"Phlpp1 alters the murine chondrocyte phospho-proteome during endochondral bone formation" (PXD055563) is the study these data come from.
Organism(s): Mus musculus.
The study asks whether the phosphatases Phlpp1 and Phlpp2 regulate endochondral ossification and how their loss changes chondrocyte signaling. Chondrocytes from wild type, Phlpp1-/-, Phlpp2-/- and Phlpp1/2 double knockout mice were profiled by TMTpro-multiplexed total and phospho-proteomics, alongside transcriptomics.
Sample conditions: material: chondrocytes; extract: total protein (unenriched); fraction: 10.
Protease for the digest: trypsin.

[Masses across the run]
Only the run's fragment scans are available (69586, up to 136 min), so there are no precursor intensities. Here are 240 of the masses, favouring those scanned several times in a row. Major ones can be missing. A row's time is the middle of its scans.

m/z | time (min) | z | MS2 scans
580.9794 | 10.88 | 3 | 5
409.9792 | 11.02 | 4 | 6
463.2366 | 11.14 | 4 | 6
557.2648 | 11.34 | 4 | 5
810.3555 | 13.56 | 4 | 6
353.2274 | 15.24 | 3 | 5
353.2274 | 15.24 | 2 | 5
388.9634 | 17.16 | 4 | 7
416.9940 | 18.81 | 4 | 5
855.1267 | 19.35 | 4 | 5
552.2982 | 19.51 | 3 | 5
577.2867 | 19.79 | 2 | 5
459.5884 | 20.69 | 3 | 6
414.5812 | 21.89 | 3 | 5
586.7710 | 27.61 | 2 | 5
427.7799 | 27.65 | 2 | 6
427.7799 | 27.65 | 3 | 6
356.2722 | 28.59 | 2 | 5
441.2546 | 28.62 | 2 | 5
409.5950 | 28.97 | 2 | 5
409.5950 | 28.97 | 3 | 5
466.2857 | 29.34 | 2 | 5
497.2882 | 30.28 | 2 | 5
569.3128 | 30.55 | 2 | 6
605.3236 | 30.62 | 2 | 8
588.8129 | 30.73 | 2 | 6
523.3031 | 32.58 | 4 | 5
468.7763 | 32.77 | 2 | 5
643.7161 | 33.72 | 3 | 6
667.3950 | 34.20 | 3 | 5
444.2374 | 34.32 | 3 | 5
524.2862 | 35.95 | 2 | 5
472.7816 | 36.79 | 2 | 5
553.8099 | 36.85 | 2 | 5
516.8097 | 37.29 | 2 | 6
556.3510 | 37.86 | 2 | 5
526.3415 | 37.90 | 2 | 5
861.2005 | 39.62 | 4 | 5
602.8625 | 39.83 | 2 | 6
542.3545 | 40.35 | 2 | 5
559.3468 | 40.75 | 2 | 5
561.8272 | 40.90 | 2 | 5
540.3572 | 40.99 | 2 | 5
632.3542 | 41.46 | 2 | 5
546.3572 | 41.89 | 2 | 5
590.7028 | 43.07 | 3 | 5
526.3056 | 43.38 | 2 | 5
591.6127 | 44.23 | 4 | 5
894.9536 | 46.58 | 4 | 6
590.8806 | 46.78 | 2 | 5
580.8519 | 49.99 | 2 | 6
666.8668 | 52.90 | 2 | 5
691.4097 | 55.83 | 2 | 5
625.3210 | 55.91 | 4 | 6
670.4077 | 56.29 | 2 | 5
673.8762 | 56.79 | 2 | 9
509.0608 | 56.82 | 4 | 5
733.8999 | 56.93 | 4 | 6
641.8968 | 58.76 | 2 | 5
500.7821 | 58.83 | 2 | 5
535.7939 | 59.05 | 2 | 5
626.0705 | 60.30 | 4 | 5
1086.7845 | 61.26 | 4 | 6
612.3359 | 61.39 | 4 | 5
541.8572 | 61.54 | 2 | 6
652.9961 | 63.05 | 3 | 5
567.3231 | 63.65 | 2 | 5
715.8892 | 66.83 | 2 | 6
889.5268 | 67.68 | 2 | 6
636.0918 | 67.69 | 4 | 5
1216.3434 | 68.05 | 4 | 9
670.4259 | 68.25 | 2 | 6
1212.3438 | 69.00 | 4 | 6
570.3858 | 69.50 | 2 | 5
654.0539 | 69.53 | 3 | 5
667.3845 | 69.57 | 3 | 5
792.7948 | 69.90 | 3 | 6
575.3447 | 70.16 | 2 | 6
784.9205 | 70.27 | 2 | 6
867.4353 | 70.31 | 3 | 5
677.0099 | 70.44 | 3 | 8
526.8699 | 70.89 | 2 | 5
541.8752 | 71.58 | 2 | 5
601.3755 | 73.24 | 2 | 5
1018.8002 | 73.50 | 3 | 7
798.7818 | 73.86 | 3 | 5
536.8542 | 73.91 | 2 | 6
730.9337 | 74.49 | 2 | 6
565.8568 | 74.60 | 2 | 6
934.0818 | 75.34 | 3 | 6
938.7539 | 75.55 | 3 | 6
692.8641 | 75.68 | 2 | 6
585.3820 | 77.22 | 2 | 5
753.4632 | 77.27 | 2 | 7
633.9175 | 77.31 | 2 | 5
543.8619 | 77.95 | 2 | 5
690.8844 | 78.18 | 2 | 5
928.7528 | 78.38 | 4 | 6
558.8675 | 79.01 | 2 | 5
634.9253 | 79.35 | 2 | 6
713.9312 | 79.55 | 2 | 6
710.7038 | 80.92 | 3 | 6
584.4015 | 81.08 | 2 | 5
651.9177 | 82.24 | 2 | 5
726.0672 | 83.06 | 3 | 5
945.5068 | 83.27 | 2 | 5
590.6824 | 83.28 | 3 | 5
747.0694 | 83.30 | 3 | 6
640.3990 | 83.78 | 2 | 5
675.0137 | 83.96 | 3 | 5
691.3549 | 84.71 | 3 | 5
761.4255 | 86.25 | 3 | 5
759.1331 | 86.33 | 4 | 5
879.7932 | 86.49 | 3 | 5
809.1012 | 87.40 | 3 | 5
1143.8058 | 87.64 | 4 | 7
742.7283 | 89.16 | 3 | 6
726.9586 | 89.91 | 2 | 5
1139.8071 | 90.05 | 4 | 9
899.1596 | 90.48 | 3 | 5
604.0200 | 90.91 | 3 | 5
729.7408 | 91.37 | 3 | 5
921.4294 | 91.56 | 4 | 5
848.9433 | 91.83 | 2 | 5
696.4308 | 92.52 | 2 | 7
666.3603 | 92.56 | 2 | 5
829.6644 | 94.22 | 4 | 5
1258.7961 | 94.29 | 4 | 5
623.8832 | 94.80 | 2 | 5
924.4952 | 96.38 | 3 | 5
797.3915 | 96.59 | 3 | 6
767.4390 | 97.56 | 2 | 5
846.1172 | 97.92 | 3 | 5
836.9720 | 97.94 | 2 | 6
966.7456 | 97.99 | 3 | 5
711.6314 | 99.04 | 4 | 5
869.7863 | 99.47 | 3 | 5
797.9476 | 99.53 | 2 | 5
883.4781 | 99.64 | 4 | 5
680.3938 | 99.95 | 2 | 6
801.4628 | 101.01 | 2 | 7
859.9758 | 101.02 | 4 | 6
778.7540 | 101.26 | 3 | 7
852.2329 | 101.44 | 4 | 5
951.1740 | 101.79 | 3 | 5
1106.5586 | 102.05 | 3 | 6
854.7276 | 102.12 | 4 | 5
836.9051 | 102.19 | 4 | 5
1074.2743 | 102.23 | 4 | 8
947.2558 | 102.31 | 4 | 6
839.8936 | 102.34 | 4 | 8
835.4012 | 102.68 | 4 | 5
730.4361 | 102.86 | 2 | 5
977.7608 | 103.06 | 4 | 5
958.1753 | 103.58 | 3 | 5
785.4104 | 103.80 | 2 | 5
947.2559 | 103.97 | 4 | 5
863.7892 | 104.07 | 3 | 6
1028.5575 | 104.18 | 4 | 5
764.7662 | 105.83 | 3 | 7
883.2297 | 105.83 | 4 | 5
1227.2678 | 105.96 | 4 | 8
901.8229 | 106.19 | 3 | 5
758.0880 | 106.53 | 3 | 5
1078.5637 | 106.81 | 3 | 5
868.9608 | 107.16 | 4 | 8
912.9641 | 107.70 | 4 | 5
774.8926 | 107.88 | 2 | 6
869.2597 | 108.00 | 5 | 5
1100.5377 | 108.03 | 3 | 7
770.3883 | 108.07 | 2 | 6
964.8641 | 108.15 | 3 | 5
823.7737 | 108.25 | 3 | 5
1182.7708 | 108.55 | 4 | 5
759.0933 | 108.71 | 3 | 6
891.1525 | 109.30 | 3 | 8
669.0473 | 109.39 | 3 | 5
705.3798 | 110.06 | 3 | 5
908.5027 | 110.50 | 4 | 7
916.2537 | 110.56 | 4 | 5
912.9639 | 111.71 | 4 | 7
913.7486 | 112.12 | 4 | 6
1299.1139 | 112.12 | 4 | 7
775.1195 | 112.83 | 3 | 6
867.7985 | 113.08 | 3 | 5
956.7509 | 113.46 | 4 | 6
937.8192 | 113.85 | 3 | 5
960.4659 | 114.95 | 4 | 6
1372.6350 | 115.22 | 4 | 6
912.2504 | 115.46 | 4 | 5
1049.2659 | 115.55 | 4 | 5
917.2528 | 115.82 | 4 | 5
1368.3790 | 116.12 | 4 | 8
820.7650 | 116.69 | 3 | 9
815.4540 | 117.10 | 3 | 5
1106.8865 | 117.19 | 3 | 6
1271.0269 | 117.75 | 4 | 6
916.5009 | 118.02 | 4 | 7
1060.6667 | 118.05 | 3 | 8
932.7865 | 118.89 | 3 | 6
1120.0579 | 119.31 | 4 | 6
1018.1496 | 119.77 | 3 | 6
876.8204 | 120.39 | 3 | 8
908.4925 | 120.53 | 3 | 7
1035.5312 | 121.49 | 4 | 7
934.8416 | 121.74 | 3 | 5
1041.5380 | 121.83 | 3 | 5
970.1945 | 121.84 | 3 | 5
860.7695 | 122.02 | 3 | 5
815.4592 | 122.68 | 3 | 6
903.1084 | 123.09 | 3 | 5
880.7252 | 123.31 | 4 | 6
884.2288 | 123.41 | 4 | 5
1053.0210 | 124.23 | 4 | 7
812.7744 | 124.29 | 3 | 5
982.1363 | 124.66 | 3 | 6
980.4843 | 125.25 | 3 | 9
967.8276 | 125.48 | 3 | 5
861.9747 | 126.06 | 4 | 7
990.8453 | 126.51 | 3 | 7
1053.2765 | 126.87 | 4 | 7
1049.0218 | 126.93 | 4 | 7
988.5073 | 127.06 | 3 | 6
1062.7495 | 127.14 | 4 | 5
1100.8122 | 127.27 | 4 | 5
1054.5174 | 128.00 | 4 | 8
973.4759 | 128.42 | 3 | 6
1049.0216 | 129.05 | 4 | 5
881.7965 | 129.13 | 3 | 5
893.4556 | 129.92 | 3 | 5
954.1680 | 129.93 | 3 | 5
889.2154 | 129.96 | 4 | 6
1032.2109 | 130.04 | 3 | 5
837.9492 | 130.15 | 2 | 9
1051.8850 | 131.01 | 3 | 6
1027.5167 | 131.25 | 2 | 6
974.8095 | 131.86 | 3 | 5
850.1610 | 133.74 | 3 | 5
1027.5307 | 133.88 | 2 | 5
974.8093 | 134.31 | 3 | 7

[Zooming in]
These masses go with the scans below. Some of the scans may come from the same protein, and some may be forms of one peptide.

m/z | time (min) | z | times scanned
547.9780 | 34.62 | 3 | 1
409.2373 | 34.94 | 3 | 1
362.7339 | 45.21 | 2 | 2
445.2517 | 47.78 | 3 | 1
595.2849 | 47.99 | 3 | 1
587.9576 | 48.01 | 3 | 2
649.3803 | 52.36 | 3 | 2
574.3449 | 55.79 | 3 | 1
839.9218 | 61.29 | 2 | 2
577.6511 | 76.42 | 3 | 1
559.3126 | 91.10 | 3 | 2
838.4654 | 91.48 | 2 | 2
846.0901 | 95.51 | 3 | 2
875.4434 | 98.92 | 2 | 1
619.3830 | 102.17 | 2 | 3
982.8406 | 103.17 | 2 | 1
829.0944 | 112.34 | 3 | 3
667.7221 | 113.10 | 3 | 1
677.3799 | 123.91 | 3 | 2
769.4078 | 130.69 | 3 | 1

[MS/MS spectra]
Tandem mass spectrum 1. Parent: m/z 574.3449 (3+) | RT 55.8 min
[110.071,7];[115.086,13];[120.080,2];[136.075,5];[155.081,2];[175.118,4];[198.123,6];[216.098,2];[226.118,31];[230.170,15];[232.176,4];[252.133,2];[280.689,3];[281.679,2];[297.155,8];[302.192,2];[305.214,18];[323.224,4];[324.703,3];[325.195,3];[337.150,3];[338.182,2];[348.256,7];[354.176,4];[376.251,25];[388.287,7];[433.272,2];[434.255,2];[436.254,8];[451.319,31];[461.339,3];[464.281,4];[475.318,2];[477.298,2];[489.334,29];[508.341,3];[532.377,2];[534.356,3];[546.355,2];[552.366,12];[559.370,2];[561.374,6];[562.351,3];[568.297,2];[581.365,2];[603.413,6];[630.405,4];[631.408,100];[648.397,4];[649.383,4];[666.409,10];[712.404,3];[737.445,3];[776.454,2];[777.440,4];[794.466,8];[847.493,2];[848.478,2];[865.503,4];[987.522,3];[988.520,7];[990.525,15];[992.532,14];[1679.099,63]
What each peak is: y(1) at 451.319 | y(2) at 552.366 | y(3) at 666.409 | y(4) at 737.445 | y(5) at 794.466 | y(6) at 865.503 | b(1) at 376.251 | b(2) at 489.334 | b(4) at 631.408 | y(2)-H2O at 534.356 | y(3)-H2O at 648.397 | y(3)-NH3 at 649.383 | y(3)-H2O++ at 324.703 | y(3)-NH3++ at 325.195 | y(5)-H2O at 776.454 | y(5)-NH3 at 777.440 | y(6)-H2O at 847.493 | y(6)-NH3 at 848.478 | a(1) at 348.256 | a(2) at 461.339 | a(3) at 532.377 | a(4) at 603.413 | internal-PQ-CO at 198.123 | internal-NT at 216.098 | internal-PQ at 226.118 | internal-APQ at 297.155 | internal-PQAG at 354.176 | cleaved tag at 305.214
Proposed sequence: (tmtpro)-AIAAPQAGANTK(tmtpro) (0.99)

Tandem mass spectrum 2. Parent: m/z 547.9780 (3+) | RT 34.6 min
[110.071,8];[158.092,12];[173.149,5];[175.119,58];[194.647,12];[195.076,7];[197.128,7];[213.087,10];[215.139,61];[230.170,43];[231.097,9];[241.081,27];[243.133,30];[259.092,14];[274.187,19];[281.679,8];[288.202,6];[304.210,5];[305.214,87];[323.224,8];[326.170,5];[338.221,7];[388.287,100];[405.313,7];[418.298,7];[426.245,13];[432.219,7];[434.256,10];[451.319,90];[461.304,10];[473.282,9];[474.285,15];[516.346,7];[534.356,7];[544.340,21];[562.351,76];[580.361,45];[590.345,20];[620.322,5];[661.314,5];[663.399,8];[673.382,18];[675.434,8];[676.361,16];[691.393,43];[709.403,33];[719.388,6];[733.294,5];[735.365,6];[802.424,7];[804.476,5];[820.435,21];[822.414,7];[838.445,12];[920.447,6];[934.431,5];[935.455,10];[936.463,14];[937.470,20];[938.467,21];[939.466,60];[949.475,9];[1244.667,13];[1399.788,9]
What each peak is: y(1) at 451.319 | y(2) at 580.361 | y(3) at 709.403 | y(4) at 838.445 | y(6) at 1399.788 | b(2) at 243.133 | b(3) at 675.434 | b(3)++ at 338.221 | b(4) at 804.476 | y(2)-H2O at 562.351 | y(2)-H2O++ at 281.679 | y(3)-H2O at 691.393 | y(4)-H2O at 820.435 | y(5)-H2O at 949.475 | a(2) at 215.139 | cleaved tag at 305.214
Proposed sequence: IEK(tmtpro)EEEEK(tmtpro) (0.99)

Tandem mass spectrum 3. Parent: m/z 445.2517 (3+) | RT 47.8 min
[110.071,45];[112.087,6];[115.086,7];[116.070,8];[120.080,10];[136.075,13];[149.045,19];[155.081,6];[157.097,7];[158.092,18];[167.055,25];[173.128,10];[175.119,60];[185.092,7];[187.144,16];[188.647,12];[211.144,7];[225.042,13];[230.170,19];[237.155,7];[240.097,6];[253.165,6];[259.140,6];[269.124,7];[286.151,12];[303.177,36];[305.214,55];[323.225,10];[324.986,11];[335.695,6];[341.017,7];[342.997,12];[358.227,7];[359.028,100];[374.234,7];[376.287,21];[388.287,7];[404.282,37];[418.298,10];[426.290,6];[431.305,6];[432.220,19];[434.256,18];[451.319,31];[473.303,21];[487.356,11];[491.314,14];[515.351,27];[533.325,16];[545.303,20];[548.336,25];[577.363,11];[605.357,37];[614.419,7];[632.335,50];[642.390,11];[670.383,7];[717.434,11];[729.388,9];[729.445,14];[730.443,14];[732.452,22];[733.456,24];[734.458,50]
What each peak is: y(1) at 175.119 | y(2) at 303.177 | y(3) at 432.220 | y(4) at 545.303 | y(5) at 632.335 | y(6) at 729.388 | b(1) at 404.282 | b(2) at 491.314 | b(3) at 548.336 | b(4) at 605.357 | y(1)-NH3 at 158.092 | y(2)-NH3 at 286.151 | b(2)-H2O at 473.303 | a(1) at 376.287 | a(4) at 577.363 | imm. R-NH3 at 112.087 | cleaved tag at 305.214
Proposed sequence: (tmtpro)-VSGGPSLEQR (0.99)

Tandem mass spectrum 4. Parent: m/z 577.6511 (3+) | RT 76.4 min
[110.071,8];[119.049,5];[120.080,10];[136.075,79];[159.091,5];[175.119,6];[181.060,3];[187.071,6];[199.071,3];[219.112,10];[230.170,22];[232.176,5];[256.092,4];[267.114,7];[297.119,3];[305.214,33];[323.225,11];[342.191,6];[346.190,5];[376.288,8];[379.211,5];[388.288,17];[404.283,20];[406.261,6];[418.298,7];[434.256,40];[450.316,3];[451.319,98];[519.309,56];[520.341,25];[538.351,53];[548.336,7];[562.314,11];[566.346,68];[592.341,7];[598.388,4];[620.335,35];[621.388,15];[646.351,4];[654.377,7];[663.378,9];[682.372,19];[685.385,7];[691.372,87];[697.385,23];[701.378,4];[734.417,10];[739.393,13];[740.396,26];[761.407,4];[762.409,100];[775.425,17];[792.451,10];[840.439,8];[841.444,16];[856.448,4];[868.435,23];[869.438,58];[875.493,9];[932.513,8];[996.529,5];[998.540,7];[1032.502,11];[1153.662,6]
What each peak is: y(1) at 451.319 | y(2) at 538.351 | y(3) at 685.385 | y(5) at 856.448 | b(1) at 434.256 | b(2) at 620.335 | b(3) at 691.372 | b(4) at 762.409 | b(5) at 875.493 | b(6) at 932.513 | y(2)-H2O at 520.341 | y(3)-CH4SO at 621.388 | y(5)-CH4SO at 792.451 | a(1) at 406.261 | a(2) at 592.341 | a(3) at 663.378 | a(4) at 734.417 | imm. W at 159.091 | cleaved tag at 305.214
Proposed sequence: (tmtpro)-EWAALGNM(ox)SK(tmtpro) (0.99)
Further peaks fit a co-eluting peptide: (tmtpro)-VDYGEYMDK(tmtpro) (3+), giving b(2) at 519.309 | y(2) at 566.346 | b(3) at 682.372 | y(3) at 697.385 | b(4) at 739.393 | b(5) at 868.435

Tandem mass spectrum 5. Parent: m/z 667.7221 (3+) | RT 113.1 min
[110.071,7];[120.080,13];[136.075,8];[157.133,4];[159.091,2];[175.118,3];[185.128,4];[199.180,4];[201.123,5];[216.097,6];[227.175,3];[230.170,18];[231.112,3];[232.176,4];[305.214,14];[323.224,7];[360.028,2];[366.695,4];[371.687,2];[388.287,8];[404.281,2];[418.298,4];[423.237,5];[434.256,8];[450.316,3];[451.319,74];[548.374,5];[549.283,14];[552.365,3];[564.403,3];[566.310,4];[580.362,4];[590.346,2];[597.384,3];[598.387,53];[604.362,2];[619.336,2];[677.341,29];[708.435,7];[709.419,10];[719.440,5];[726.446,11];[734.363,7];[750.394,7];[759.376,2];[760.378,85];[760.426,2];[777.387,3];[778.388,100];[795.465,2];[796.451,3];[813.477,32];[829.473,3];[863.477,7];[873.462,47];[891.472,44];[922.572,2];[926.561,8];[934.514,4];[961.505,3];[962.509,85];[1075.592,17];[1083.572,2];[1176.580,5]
What each peak is: y(1) at 451.319 | y(2) at 598.387 | y(3) at 726.446 | y(4) at 813.477 | y(5) at 926.561 | b(1) at 434.256 | b(2) at 549.283 | b(3) at 677.341 | b(4) at 778.388 | b(5) at 891.472 | b(6) at 962.509 | b(7) at 1075.592 | y(3)-H2O at 708.435 | y(3)-NH3 at 709.419 | y(4)-H2O at 795.465 | y(4)-NH3 at 796.451 | b(4)-H2O at 760.378 | b(5)-H2O at 873.462 | a(4) at 750.394 | a(5) at 863.477 | a(6) at 934.514 | internal-LA-CO at 157.133 | internal-LA at 185.128 | internal-LL-CO at 199.180 | internal-LS at 201.123 | internal-SQ at 216.097 | internal-LL at 227.175 | imm. F at 120.080 | cleaved tag at 305.214
Proposed sequence: (tmtpro)-EDQTLALLSQFK(tmtpro) (0.99)

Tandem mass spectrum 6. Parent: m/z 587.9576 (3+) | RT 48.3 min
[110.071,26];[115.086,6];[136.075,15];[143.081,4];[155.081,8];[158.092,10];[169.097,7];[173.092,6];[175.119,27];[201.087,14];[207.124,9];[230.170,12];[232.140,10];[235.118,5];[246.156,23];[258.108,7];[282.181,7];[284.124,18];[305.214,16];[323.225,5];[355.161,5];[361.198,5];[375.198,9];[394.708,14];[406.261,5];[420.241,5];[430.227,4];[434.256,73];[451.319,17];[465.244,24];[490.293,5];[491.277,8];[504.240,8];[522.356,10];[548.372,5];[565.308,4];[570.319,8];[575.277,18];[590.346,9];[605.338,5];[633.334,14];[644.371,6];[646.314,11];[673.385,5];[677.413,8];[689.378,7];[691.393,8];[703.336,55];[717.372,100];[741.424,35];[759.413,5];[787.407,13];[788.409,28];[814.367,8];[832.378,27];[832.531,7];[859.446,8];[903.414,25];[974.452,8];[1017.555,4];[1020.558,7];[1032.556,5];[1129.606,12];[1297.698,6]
What each peak is: y(1) at 175.119 | y(2) at 246.156 | y(3) at 375.198 | y(4) at 504.240 | y(5) at 575.277 | y(6) at 646.314 | y(7) at 703.336 | y(8) at 832.378 | y(9) at 903.414 | y(10) at 974.452 | b(1) at 434.256 | b(4) at 717.372 | b(5) at 788.409 | b(6) at 859.446 | y(1)-NH3 at 158.092 | y(8)-H2O at 814.367 | b(3)-H2O at 570.319 | a(1) at 406.261 | a(4) at 689.378 | internal-AA-CO at 115.086 | internal-AA at 143.081 | internal-PG at 155.081 | internal-EA-CO at 173.092 | internal-EA at 201.087 | internal-GEA at 258.108 | internal-PGE at 284.124 | internal-PGEA at 355.161 | cleaved tag at 305.214
Proposed sequence: (tmtpro)-EPGEAAAEGAAEEAR (0.99)

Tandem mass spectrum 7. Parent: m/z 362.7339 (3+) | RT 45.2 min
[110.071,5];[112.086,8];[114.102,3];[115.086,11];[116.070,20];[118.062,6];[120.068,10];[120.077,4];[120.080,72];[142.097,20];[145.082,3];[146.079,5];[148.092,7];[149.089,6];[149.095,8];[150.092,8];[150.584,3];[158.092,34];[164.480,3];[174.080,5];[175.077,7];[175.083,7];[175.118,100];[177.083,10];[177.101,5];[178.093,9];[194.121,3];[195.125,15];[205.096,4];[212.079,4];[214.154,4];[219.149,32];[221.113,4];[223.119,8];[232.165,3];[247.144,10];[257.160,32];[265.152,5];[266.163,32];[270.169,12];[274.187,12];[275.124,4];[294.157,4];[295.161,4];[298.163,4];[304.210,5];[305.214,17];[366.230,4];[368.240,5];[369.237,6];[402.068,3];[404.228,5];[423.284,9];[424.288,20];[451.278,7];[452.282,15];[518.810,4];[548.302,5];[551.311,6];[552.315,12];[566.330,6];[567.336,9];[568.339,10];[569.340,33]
What each peak is: none made
Proposed sequence: no peptide assigned

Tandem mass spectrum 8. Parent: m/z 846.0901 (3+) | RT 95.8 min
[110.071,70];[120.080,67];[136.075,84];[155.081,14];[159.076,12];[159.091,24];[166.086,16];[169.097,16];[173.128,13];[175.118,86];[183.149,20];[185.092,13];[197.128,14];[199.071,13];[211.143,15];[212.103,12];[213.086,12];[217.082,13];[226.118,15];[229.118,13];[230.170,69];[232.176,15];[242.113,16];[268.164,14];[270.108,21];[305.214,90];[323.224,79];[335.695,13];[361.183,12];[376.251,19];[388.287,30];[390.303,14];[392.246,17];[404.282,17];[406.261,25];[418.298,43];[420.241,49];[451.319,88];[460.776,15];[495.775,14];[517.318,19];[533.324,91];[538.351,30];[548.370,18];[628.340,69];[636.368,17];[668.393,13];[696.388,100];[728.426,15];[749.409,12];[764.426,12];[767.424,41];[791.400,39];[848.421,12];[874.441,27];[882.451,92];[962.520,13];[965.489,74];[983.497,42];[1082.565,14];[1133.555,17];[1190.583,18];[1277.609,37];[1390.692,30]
What each peak is: none made
Proposed sequence: unassigned

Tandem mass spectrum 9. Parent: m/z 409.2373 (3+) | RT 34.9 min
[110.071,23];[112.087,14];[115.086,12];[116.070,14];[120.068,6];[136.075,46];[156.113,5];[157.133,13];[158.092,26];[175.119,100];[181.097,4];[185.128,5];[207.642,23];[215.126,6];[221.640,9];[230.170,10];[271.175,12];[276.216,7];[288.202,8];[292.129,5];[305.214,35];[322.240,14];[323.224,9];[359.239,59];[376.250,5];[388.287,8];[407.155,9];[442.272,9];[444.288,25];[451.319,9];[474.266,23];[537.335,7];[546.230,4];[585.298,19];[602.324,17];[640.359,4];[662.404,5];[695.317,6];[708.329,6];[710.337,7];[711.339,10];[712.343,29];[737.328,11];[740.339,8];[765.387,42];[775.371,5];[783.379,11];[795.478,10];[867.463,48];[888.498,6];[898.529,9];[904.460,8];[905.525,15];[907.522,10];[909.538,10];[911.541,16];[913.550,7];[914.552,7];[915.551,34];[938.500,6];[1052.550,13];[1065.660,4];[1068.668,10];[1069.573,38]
What each peak is: y(1) at 175.119 | y(2) at 288.202 | y(3) at 359.239 | y(4) at 474.266 | y(5) at 602.324 | y(6) at 765.387 | b(4) at 867.463 | b(5) at 938.500 | y(1)-NH3 at 158.092 | y(2)-NH3 at 271.175 | y(5)-NH3 at 585.298 | internal-AI-CO at 157.133 | internal-AI at 185.128 | internal-YQ at 292.129 | internal-YQD at 407.155 | imm. R-NH3 at 112.087 | imm. Y at 136.075 | cleaved tag at 305.214
Proposed sequence: (tmtpro)-RYQDAIR (0.99)

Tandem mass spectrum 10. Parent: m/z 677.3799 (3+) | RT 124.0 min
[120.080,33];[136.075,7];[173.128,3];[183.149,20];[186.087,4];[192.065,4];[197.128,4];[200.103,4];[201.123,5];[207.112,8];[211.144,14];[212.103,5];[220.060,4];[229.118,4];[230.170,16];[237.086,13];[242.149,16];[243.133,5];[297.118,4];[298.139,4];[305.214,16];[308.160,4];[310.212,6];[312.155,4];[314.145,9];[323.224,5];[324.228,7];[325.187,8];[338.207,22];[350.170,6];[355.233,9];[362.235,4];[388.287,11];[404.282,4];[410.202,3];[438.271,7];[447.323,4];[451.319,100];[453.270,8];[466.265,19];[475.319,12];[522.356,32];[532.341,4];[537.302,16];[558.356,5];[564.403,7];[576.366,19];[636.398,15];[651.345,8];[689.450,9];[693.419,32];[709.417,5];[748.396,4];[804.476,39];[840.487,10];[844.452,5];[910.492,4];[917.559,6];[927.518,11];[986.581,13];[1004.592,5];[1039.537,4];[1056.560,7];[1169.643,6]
What each peak is: none made
Proposed sequence: no confident match

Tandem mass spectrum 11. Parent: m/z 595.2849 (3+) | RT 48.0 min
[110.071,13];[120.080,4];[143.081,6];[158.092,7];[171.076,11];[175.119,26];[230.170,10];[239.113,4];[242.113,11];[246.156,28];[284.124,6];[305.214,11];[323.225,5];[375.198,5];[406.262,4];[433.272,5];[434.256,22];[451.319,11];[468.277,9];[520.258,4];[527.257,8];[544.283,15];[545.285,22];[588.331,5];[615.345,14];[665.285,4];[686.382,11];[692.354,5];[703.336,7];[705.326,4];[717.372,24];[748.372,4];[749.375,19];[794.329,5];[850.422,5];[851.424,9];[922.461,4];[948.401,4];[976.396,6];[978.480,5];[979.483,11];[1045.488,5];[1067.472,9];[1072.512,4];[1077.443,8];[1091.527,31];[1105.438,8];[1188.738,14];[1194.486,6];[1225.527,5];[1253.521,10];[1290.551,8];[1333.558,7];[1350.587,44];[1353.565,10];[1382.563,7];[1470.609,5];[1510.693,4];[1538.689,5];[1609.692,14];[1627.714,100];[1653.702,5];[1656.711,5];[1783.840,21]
Compared with scan 6, the neutral mass is about 21.98 Da heavier. Recurring here: scan 6's b(1), b(4), y(1), y(2), y(3) and y(7).
What each peak is: y(1) at 175.119 | y(2) at 246.156 | y(3) at 375.198 | y(7) at 703.336 | y(11) at 1067.472 | y(14) at 1350.587 | b(1) at 434.256 | b(3) at 588.331 | b(4) at 717.372 | b(13) at 1538.689 | y(1)-NH3 at 158.092 | y(14)-NH3 at 1333.558 | a(1) at 406.262 | a(13) at 1510.693 | parent at 1783.840 | internal-PGE at 284.124 | cleaved tag at 305.214
Proposed sequence: (tmtpro)-EPGEAAAEGAAEEAR + a sodium ion in place of a proton (+21.982 Da) (site open) (0.90)

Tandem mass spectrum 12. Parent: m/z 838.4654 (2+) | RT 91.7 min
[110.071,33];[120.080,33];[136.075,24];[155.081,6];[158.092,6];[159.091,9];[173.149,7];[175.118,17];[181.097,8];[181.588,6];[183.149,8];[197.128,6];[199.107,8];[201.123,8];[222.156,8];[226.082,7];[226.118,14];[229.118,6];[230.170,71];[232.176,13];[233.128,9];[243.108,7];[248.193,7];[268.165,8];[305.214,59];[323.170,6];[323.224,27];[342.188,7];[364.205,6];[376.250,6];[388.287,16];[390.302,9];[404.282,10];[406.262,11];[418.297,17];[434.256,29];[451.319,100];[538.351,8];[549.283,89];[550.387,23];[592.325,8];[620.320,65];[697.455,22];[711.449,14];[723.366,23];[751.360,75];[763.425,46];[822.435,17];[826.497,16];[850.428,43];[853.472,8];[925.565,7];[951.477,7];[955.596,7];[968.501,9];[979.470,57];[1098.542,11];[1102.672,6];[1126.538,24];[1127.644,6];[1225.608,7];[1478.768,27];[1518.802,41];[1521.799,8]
What each peak is: y(1) at 451.319 | y(2) at 550.387 | y(3) at 697.455 | y(4) at 826.497 | y(5) at 925.565 | y(7) at 1127.644 | b(1) at 434.256 | b(2) at 549.283 | b(3) at 620.320 | b(4) at 751.360 | b(5) at 850.428 | b(6) at 979.470 | b(7) at 1126.538 | b(8) at 1225.608 | a(1) at 406.262 | a(3) at 592.325 | a(4) at 723.366 | a(5) at 822.435 | a(6) at 951.477 | a(7) at 1098.542 | internal-VE-CO at 201.123 | internal-VE at 229.118 | imm. F at 120.080 | cleaved tag at 305.214
Proposed sequence: (tmtpro)-EDAMVEFVK(tmtpro) (0.99)

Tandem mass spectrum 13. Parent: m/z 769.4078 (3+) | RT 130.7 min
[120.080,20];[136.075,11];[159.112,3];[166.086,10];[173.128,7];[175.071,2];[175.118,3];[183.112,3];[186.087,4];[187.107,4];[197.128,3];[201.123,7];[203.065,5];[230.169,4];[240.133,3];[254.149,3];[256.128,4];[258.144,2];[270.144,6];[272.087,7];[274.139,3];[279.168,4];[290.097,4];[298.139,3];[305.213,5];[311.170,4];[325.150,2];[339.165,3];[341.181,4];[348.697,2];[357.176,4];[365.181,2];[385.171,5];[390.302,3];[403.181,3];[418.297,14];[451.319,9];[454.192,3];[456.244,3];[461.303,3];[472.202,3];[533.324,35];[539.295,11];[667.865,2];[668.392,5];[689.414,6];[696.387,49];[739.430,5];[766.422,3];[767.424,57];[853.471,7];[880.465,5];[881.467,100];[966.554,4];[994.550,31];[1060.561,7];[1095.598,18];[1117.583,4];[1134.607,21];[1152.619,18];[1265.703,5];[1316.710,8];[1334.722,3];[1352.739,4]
What each peak is: y(1) at 166.086 | y(2) at 279.168 | b(1) at 418.297 | b(2) at 533.324 | b(3) at 696.387 | b(4) at 767.424 | b(5) at 881.467 | b(6) at 994.550 | b(7) at 1095.598 | b(8) at 1152.619 | b(9) at 1265.703 | b(10) at 1352.739 | b(8)-H2O at 1134.607 | b(10)-H2O at 1334.722 | a(1) at 390.302 | a(3) at 668.392 | a(4) at 739.430 | a(5) at 853.471 | a(6) at 966.554 | internal-SV-CO at 159.112 | internal-IS-CO at 173.128 | internal-SS at 175.071 | internal-IS-H2O at 183.112 | internal-AN at 186.087 | internal-SV at 187.107 | internal-IS at 201.123 | internal-SD at 203.065 | internal-GIS-H2O at 240.133 | internal-SVS-H2O at 256.128 | internal-GIS at 258.144 | internal-SDS-H2O at 272.087 | internal-SVS at 274.139 | internal-SDS at 290.097 | internal-SLSD at 403.181 | imm. F at 120.080 | imm. Y at 136.075 | cleaved tag at 305.213
Proposed sequence: (tmtpro)-IDYANLTGISVSSLSDSLF (0.99)

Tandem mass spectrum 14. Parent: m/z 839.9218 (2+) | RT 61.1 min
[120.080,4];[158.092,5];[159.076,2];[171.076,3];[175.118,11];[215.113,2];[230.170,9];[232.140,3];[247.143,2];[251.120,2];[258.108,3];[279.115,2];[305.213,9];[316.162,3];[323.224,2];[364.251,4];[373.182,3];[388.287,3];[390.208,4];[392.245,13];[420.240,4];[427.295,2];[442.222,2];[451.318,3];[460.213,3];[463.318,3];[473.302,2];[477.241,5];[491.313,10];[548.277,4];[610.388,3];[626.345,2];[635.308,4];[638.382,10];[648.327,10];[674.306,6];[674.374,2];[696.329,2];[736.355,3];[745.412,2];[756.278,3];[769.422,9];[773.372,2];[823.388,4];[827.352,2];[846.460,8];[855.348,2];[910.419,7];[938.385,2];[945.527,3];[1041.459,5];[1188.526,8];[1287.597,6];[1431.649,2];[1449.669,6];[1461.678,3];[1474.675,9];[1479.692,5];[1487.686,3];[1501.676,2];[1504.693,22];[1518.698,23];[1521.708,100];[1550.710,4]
What each peak is: y(1) at 175.118 | y(2) at 232.140 | y(4) at 390.208 | y(5) at 477.241 | y(6) at 548.277 | y(7) at 635.308 | y(8) at 736.355 | y(9) at 823.388 | y(10) at 910.419 | y(11) at 1041.459 | y(12) at 1188.526 | y(13) at 1287.597 | b(1) at 392.245 | b(2) at 491.313 | b(3) at 638.382 | b(4) at 769.422 | y(1)-NH3 at 158.092 | y(2)-NH3 at 215.113 | y(3)-NH3 at 316.162 | y(4)-NH3 at 373.182 | y(5)-NH3 at 460.213 | b(2)-H2O at 473.302 | a(1) at 364.251 | a(2) at 463.318 | a(3) at 610.388 | imm. F at 120.080 | cleaved tag at 305.213
Proposed sequence: (tmtpro)-SVFMSSTSASGTGR (0.99)

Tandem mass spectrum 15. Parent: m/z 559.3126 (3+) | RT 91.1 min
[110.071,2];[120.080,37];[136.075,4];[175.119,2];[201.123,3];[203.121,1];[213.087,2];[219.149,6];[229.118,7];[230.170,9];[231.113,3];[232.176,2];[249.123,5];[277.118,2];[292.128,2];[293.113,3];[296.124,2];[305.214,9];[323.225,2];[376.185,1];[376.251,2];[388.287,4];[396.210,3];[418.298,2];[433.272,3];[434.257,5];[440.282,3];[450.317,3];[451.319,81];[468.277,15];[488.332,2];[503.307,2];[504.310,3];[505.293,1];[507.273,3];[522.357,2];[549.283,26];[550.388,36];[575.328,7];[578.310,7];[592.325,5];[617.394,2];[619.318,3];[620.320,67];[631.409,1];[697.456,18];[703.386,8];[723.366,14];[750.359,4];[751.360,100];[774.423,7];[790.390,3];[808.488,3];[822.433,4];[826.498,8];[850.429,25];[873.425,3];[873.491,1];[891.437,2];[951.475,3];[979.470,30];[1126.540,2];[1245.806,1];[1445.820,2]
Same neutral mass as scan 12, at another charge. Shared peaks include scan 12's b(4), b(5), b(6), b(7), y(1), y(2), y(3) and y(4).
What each peak is: y(1) at 451.319 | y(2) at 550.388 | y(3) at 697.456 | y(4) at 826.498 | b(1) at 434.257 | b(2) at 549.283 | b(3) at 620.320 | b(4) at 751.360 | b(5) at 850.429 | b(6) at 979.470 | b(7) at 1126.540 | y(4)-H2O at 808.488 | a(3) at 592.325 | a(4) at 723.366 | a(5) at 822.433 | a(6) at 951.475 | internal-VE-CO at 201.123 | internal-VE at 229.118 | internal-EF-CO at 249.123 | internal-EF at 277.118 | internal-VEF at 376.185 | imm. F at 120.080 | cleaved tag at 305.214
Proposed sequence: (tmtpro)-EDAMVEFVK(tmtpro) (0.99)

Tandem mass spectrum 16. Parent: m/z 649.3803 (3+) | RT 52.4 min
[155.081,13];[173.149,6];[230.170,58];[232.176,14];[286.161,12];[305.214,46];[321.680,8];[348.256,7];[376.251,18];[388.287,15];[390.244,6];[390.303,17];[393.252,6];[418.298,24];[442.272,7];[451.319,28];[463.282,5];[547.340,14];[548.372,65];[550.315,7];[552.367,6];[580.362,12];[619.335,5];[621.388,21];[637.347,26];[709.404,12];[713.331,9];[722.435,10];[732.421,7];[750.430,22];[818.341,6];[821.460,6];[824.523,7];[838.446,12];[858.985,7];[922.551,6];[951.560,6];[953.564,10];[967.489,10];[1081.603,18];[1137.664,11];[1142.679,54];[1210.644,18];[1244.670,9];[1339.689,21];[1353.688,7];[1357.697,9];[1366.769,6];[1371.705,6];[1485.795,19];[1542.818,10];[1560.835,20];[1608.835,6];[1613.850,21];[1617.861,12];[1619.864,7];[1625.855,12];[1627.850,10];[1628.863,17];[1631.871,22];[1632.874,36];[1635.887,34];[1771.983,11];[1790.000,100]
Relative to scan 2, the neutral mass is about 304.21 Da heavier. Shared peaks include scan 2's y(1), y(2), y(3) and y(4). Shifted by that mass: scan 2's b(2) to 547.340.
What each peak is: y(1) at 451.319 | y(2) at 580.362 | y(3) at 709.404 | y(4) at 838.446 | y(5) at 967.489 | b(1) at 418.298 | b(2) at 547.340 | b(6) at 1366.769 | a(1) at 390.303 | cleaved tag at 305.214
Proposed sequence: (tmtpro)-IEK(tmtpro)EEEEK(tmtpro) (0.90)
Further peaks fit a co-eluting peptide: (tmtpro)-ASSSLPK(tmtpro) (2+), giving b(2) at 463.282 | y(2) at 548.372 | b(3) at 550.315 | b(4) at 637.347 | b(5) at 750.430 | y(6) at 922.551

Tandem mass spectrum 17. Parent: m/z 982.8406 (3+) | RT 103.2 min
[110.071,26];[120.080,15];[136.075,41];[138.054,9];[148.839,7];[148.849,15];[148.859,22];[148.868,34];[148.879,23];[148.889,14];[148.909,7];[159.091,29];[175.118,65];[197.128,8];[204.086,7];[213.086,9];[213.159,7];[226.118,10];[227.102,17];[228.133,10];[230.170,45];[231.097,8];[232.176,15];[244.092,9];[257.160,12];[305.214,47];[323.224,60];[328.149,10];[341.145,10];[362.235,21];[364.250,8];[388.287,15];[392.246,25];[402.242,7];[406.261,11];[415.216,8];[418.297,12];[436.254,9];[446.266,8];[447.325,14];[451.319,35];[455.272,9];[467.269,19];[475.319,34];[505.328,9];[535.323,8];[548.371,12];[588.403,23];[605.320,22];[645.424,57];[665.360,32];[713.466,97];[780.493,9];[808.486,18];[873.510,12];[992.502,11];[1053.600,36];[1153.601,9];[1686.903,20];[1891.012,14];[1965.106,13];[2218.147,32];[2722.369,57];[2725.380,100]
What each peak is: y(1) at 175.118 | y(7) at 713.466 | y(10) at 1053.600 | b(1) at 392.246 | b(2) at 505.328 | b(3) at 665.360 | b(6) at 992.502 | y(2)-NH3 at 257.160 | a(1) at 364.250 | internal-GVA at 228.133 | internal-PET at 328.149 | internal-PQD at 341.145 | imm. W at 159.091 | cleaved tag at 305.214
Proposed sequence: (tmtpro)-SLC(cam)PETWPM(ox)WAGRPQDGVAVLVR at M+1 (0.55); (tmtpro)-SLC(cam)PETWP(ox)MWAGRPQDGVAVLVR at M+1 (0.10); (tmtpro)-SLC(cam)PETWPMW(ox)AGRPQDGVAVLVR at M+1 (0.10); (tmtpro)-SLC(cam)PETW(ox)PMWAGRPQDGVAVLVR at M+1 (0.10)

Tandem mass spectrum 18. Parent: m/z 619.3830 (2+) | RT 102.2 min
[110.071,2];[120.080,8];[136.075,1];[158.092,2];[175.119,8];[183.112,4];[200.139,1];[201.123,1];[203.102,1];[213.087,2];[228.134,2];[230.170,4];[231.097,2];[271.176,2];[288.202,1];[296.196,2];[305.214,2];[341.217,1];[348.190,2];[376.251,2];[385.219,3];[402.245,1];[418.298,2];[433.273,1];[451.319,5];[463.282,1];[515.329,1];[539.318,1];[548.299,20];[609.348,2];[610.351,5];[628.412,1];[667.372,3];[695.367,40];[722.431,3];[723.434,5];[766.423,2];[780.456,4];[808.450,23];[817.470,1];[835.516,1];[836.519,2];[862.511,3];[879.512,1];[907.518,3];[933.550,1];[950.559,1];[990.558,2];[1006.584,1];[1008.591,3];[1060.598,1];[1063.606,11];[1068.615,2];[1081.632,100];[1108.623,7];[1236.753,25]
What each peak is: y(1) at 175.119 | y(2) at 288.202 | y(3) at 402.245 | y(4) at 515.329 | y(5) at 628.412 | y(7) at 862.511 | b(1) at 376.251 | b(2) at 463.282 | b(3) at 610.351 | b(4) at 723.434 | b(5) at 836.519 | b(6) at 950.559 | y(1)-NH3 at 158.092 | y(2)-NH3 at 271.176 | y(3)-NH3 at 385.219 | imm. F at 120.080 | cleaved tag at 305.214
Proposed sequence: (tmtpro)-ASFLLNLR (0.90)

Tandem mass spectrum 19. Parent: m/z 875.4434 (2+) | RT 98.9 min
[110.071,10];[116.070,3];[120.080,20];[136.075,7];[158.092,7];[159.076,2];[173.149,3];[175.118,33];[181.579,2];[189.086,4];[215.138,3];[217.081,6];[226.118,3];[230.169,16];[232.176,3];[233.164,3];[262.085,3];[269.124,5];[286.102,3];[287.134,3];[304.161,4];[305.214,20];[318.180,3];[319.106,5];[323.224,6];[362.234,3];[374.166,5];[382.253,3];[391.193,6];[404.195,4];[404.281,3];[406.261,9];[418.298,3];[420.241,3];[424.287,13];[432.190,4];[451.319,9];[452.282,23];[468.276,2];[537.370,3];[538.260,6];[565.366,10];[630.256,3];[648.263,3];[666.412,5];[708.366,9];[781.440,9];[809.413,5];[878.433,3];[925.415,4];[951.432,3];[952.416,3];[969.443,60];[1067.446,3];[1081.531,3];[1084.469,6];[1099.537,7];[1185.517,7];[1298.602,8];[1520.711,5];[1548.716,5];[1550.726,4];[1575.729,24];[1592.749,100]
What each peak is: y(1) at 175.118 | y(2) at 304.161 | y(3) at 391.193 | y(4) at 538.260 | y(6) at 708.366 | y(7) at 809.413 | y(8) at 969.443 | y(9) at 1084.469 | y(10) at 1185.517 | y(11) at 1298.602 | b(1) at 452.282 | b(2) at 565.366 | b(3) at 666.412 | b(4) at 781.440 | b(7) at 1099.537 | y(1)-NH3 at 158.092 | y(2)-NH3 at 287.134 | y(3)-NH3 at 374.166 | y(8)-H2O at 951.432 | y(8)-NH3 at 952.416 | y(9)-NH3 at 1067.446 | b(7)-H2O at 1081.531 | a(1) at 424.287 | a(2) at 537.370 | internal-TG at 159.076 | internal-TD-CO at 189.086 | internal-IT at 215.138 | internal-TD at 217.081 | internal-C(cam)T at 262.085 | internal-GLF at 318.180 | internal-C(cam)TG at 319.106 | internal-C(cam)TGL at 432.190 | imm. F at 120.080 | cleaved tag at 305.214
Proposed sequence: (tmtpro)-FITDC(cam)TGLFSER (0.99)

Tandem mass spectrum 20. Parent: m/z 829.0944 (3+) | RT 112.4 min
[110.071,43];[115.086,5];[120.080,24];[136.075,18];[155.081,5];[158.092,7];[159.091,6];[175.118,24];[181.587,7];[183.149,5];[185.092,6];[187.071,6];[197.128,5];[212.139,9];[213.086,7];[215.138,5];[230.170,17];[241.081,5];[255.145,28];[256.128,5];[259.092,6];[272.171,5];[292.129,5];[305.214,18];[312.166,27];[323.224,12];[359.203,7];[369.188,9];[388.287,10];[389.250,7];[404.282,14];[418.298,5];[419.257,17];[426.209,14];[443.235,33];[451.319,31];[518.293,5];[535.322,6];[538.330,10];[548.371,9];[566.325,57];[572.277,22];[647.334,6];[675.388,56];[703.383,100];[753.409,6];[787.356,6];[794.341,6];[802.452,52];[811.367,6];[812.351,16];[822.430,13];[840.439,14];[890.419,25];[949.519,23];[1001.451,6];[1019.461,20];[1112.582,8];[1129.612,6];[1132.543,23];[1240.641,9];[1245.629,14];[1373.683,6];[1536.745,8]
What each peak is: y(1) at 175.118 | y(3) at 389.250 | y(4) at 518.293 | y(5) at 647.334 | y(8) at 890.419 | y(9) at 1019.461 | y(10) at 1132.543 | y(11) at 1245.629 | y(12) at 1373.683 | y(13) at 1536.745 | b(1) at 419.257 | b(2) at 566.325 | b(3) at 703.383 | b(4) at 802.452 | b(5) at 949.519 | b(6) at 1112.582 | b(7) at 1240.641 | y(1)-NH3 at 158.092 | y(9)-H2O at 1001.451 | a(2) at 538.330 | a(3) at 675.388 | internal-EG at 187.071 | internal-TL-H2O at 197.128 | internal-TL at 215.138 | internal-EE-H2O at 241.081 | internal-EE at 259.092 | internal-YQ at 292.129 | imm. H at 110.071 | imm. F at 120.080 | imm. Y at 136.075 | cleaved tag at 305.214
Proposed sequence: (tmtpro)-NFHVFYQLLEGGEEETLR (0.99)

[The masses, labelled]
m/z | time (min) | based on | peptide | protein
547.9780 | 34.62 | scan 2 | IEK(tmtpro)EEEEK(tmtpro) | Acbd3
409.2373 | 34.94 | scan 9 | (tmtpro)-RYQDAIR | Eif3l
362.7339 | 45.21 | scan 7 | no label | -
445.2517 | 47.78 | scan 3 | (tmtpro)-VSGGPSLEQR | Eif3l
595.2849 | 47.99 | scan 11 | (tmtpro)-EPGEAAAEGAAEEAR + a sodium ion in place of a proton (+21.982 Da) (site open) | Acbd3
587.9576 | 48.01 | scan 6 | (tmtpro)-EPGEAAAEGAAEEAR | Acbd3
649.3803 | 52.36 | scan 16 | (tmtpro)-IEK(tmtpro)EEEEK(tmtpro) | Acbd3
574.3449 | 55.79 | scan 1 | (tmtpro)-AIAAPQAGANTK(tmtpro) | Zc2hc1a
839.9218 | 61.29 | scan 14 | (tmtpro)-SVFMSSTSASGTGR | Ufl1
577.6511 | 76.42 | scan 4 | (tmtpro)-EWAALGNM(ox)SK(tmtpro) | Acbd3
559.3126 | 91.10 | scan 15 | (tmtpro)-EDAMVEFVK(tmtpro) | Acbd3
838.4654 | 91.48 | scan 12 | (tmtpro)-EDAMVEFVK(tmtpro) | Acbd3
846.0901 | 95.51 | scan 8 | no label | -
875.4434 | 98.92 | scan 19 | (tmtpro)-FITDC(cam)TGLFSER | Ufl1
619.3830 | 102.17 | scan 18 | (tmtpro)-ASFLLNLR | Myo1c
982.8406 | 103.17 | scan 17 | (tmtpro)-SLC(cam)PETWPM(ox)WAGRPQDGVAVLVR at M+1 (site uncertain) | Myo1c
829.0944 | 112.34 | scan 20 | (tmtpro)-NFHVFYQLLEGGEEETLR | Myo1c
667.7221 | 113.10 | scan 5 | (tmtpro)-EDQTLALLSQFK(tmtpro) | Cwc27
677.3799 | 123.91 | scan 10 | no label | -
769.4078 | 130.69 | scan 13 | (tmtpro)-IDYANLTGISVSSLSDSLF | Myo1c

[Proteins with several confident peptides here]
- Scans 2, 4, 6, 11, 12, 15 and 16: 4 peptides of Golgi resident protein GCP60 (Acbd3, Q8BMP6). These scans cover residues 56-70, 142-160 and 178-185 of its 525 residues.
- Scans 3 and 9: 2 peptides of Eukaryotic translation initiation factor 3 subunit L (Eif3l, Q8QZY1). These scans cover residues 144-153 and 328-334 of its 564 residues.
- Scans 13, 17, 18 and 20: 4 peptides of Unconventional myosin-Ic (Myo1c, Q9WTI7). These scans cover residues 236-253, 677-699, 814-821 and 959-977 of its 1063 residues.
- Scans 14 and 19: 2 peptides of E3 UFM1-protein ligase 1 (Ufl1, Q8CCJ3). These scans cover residues 368-379 and 519-532 of its 793 residues.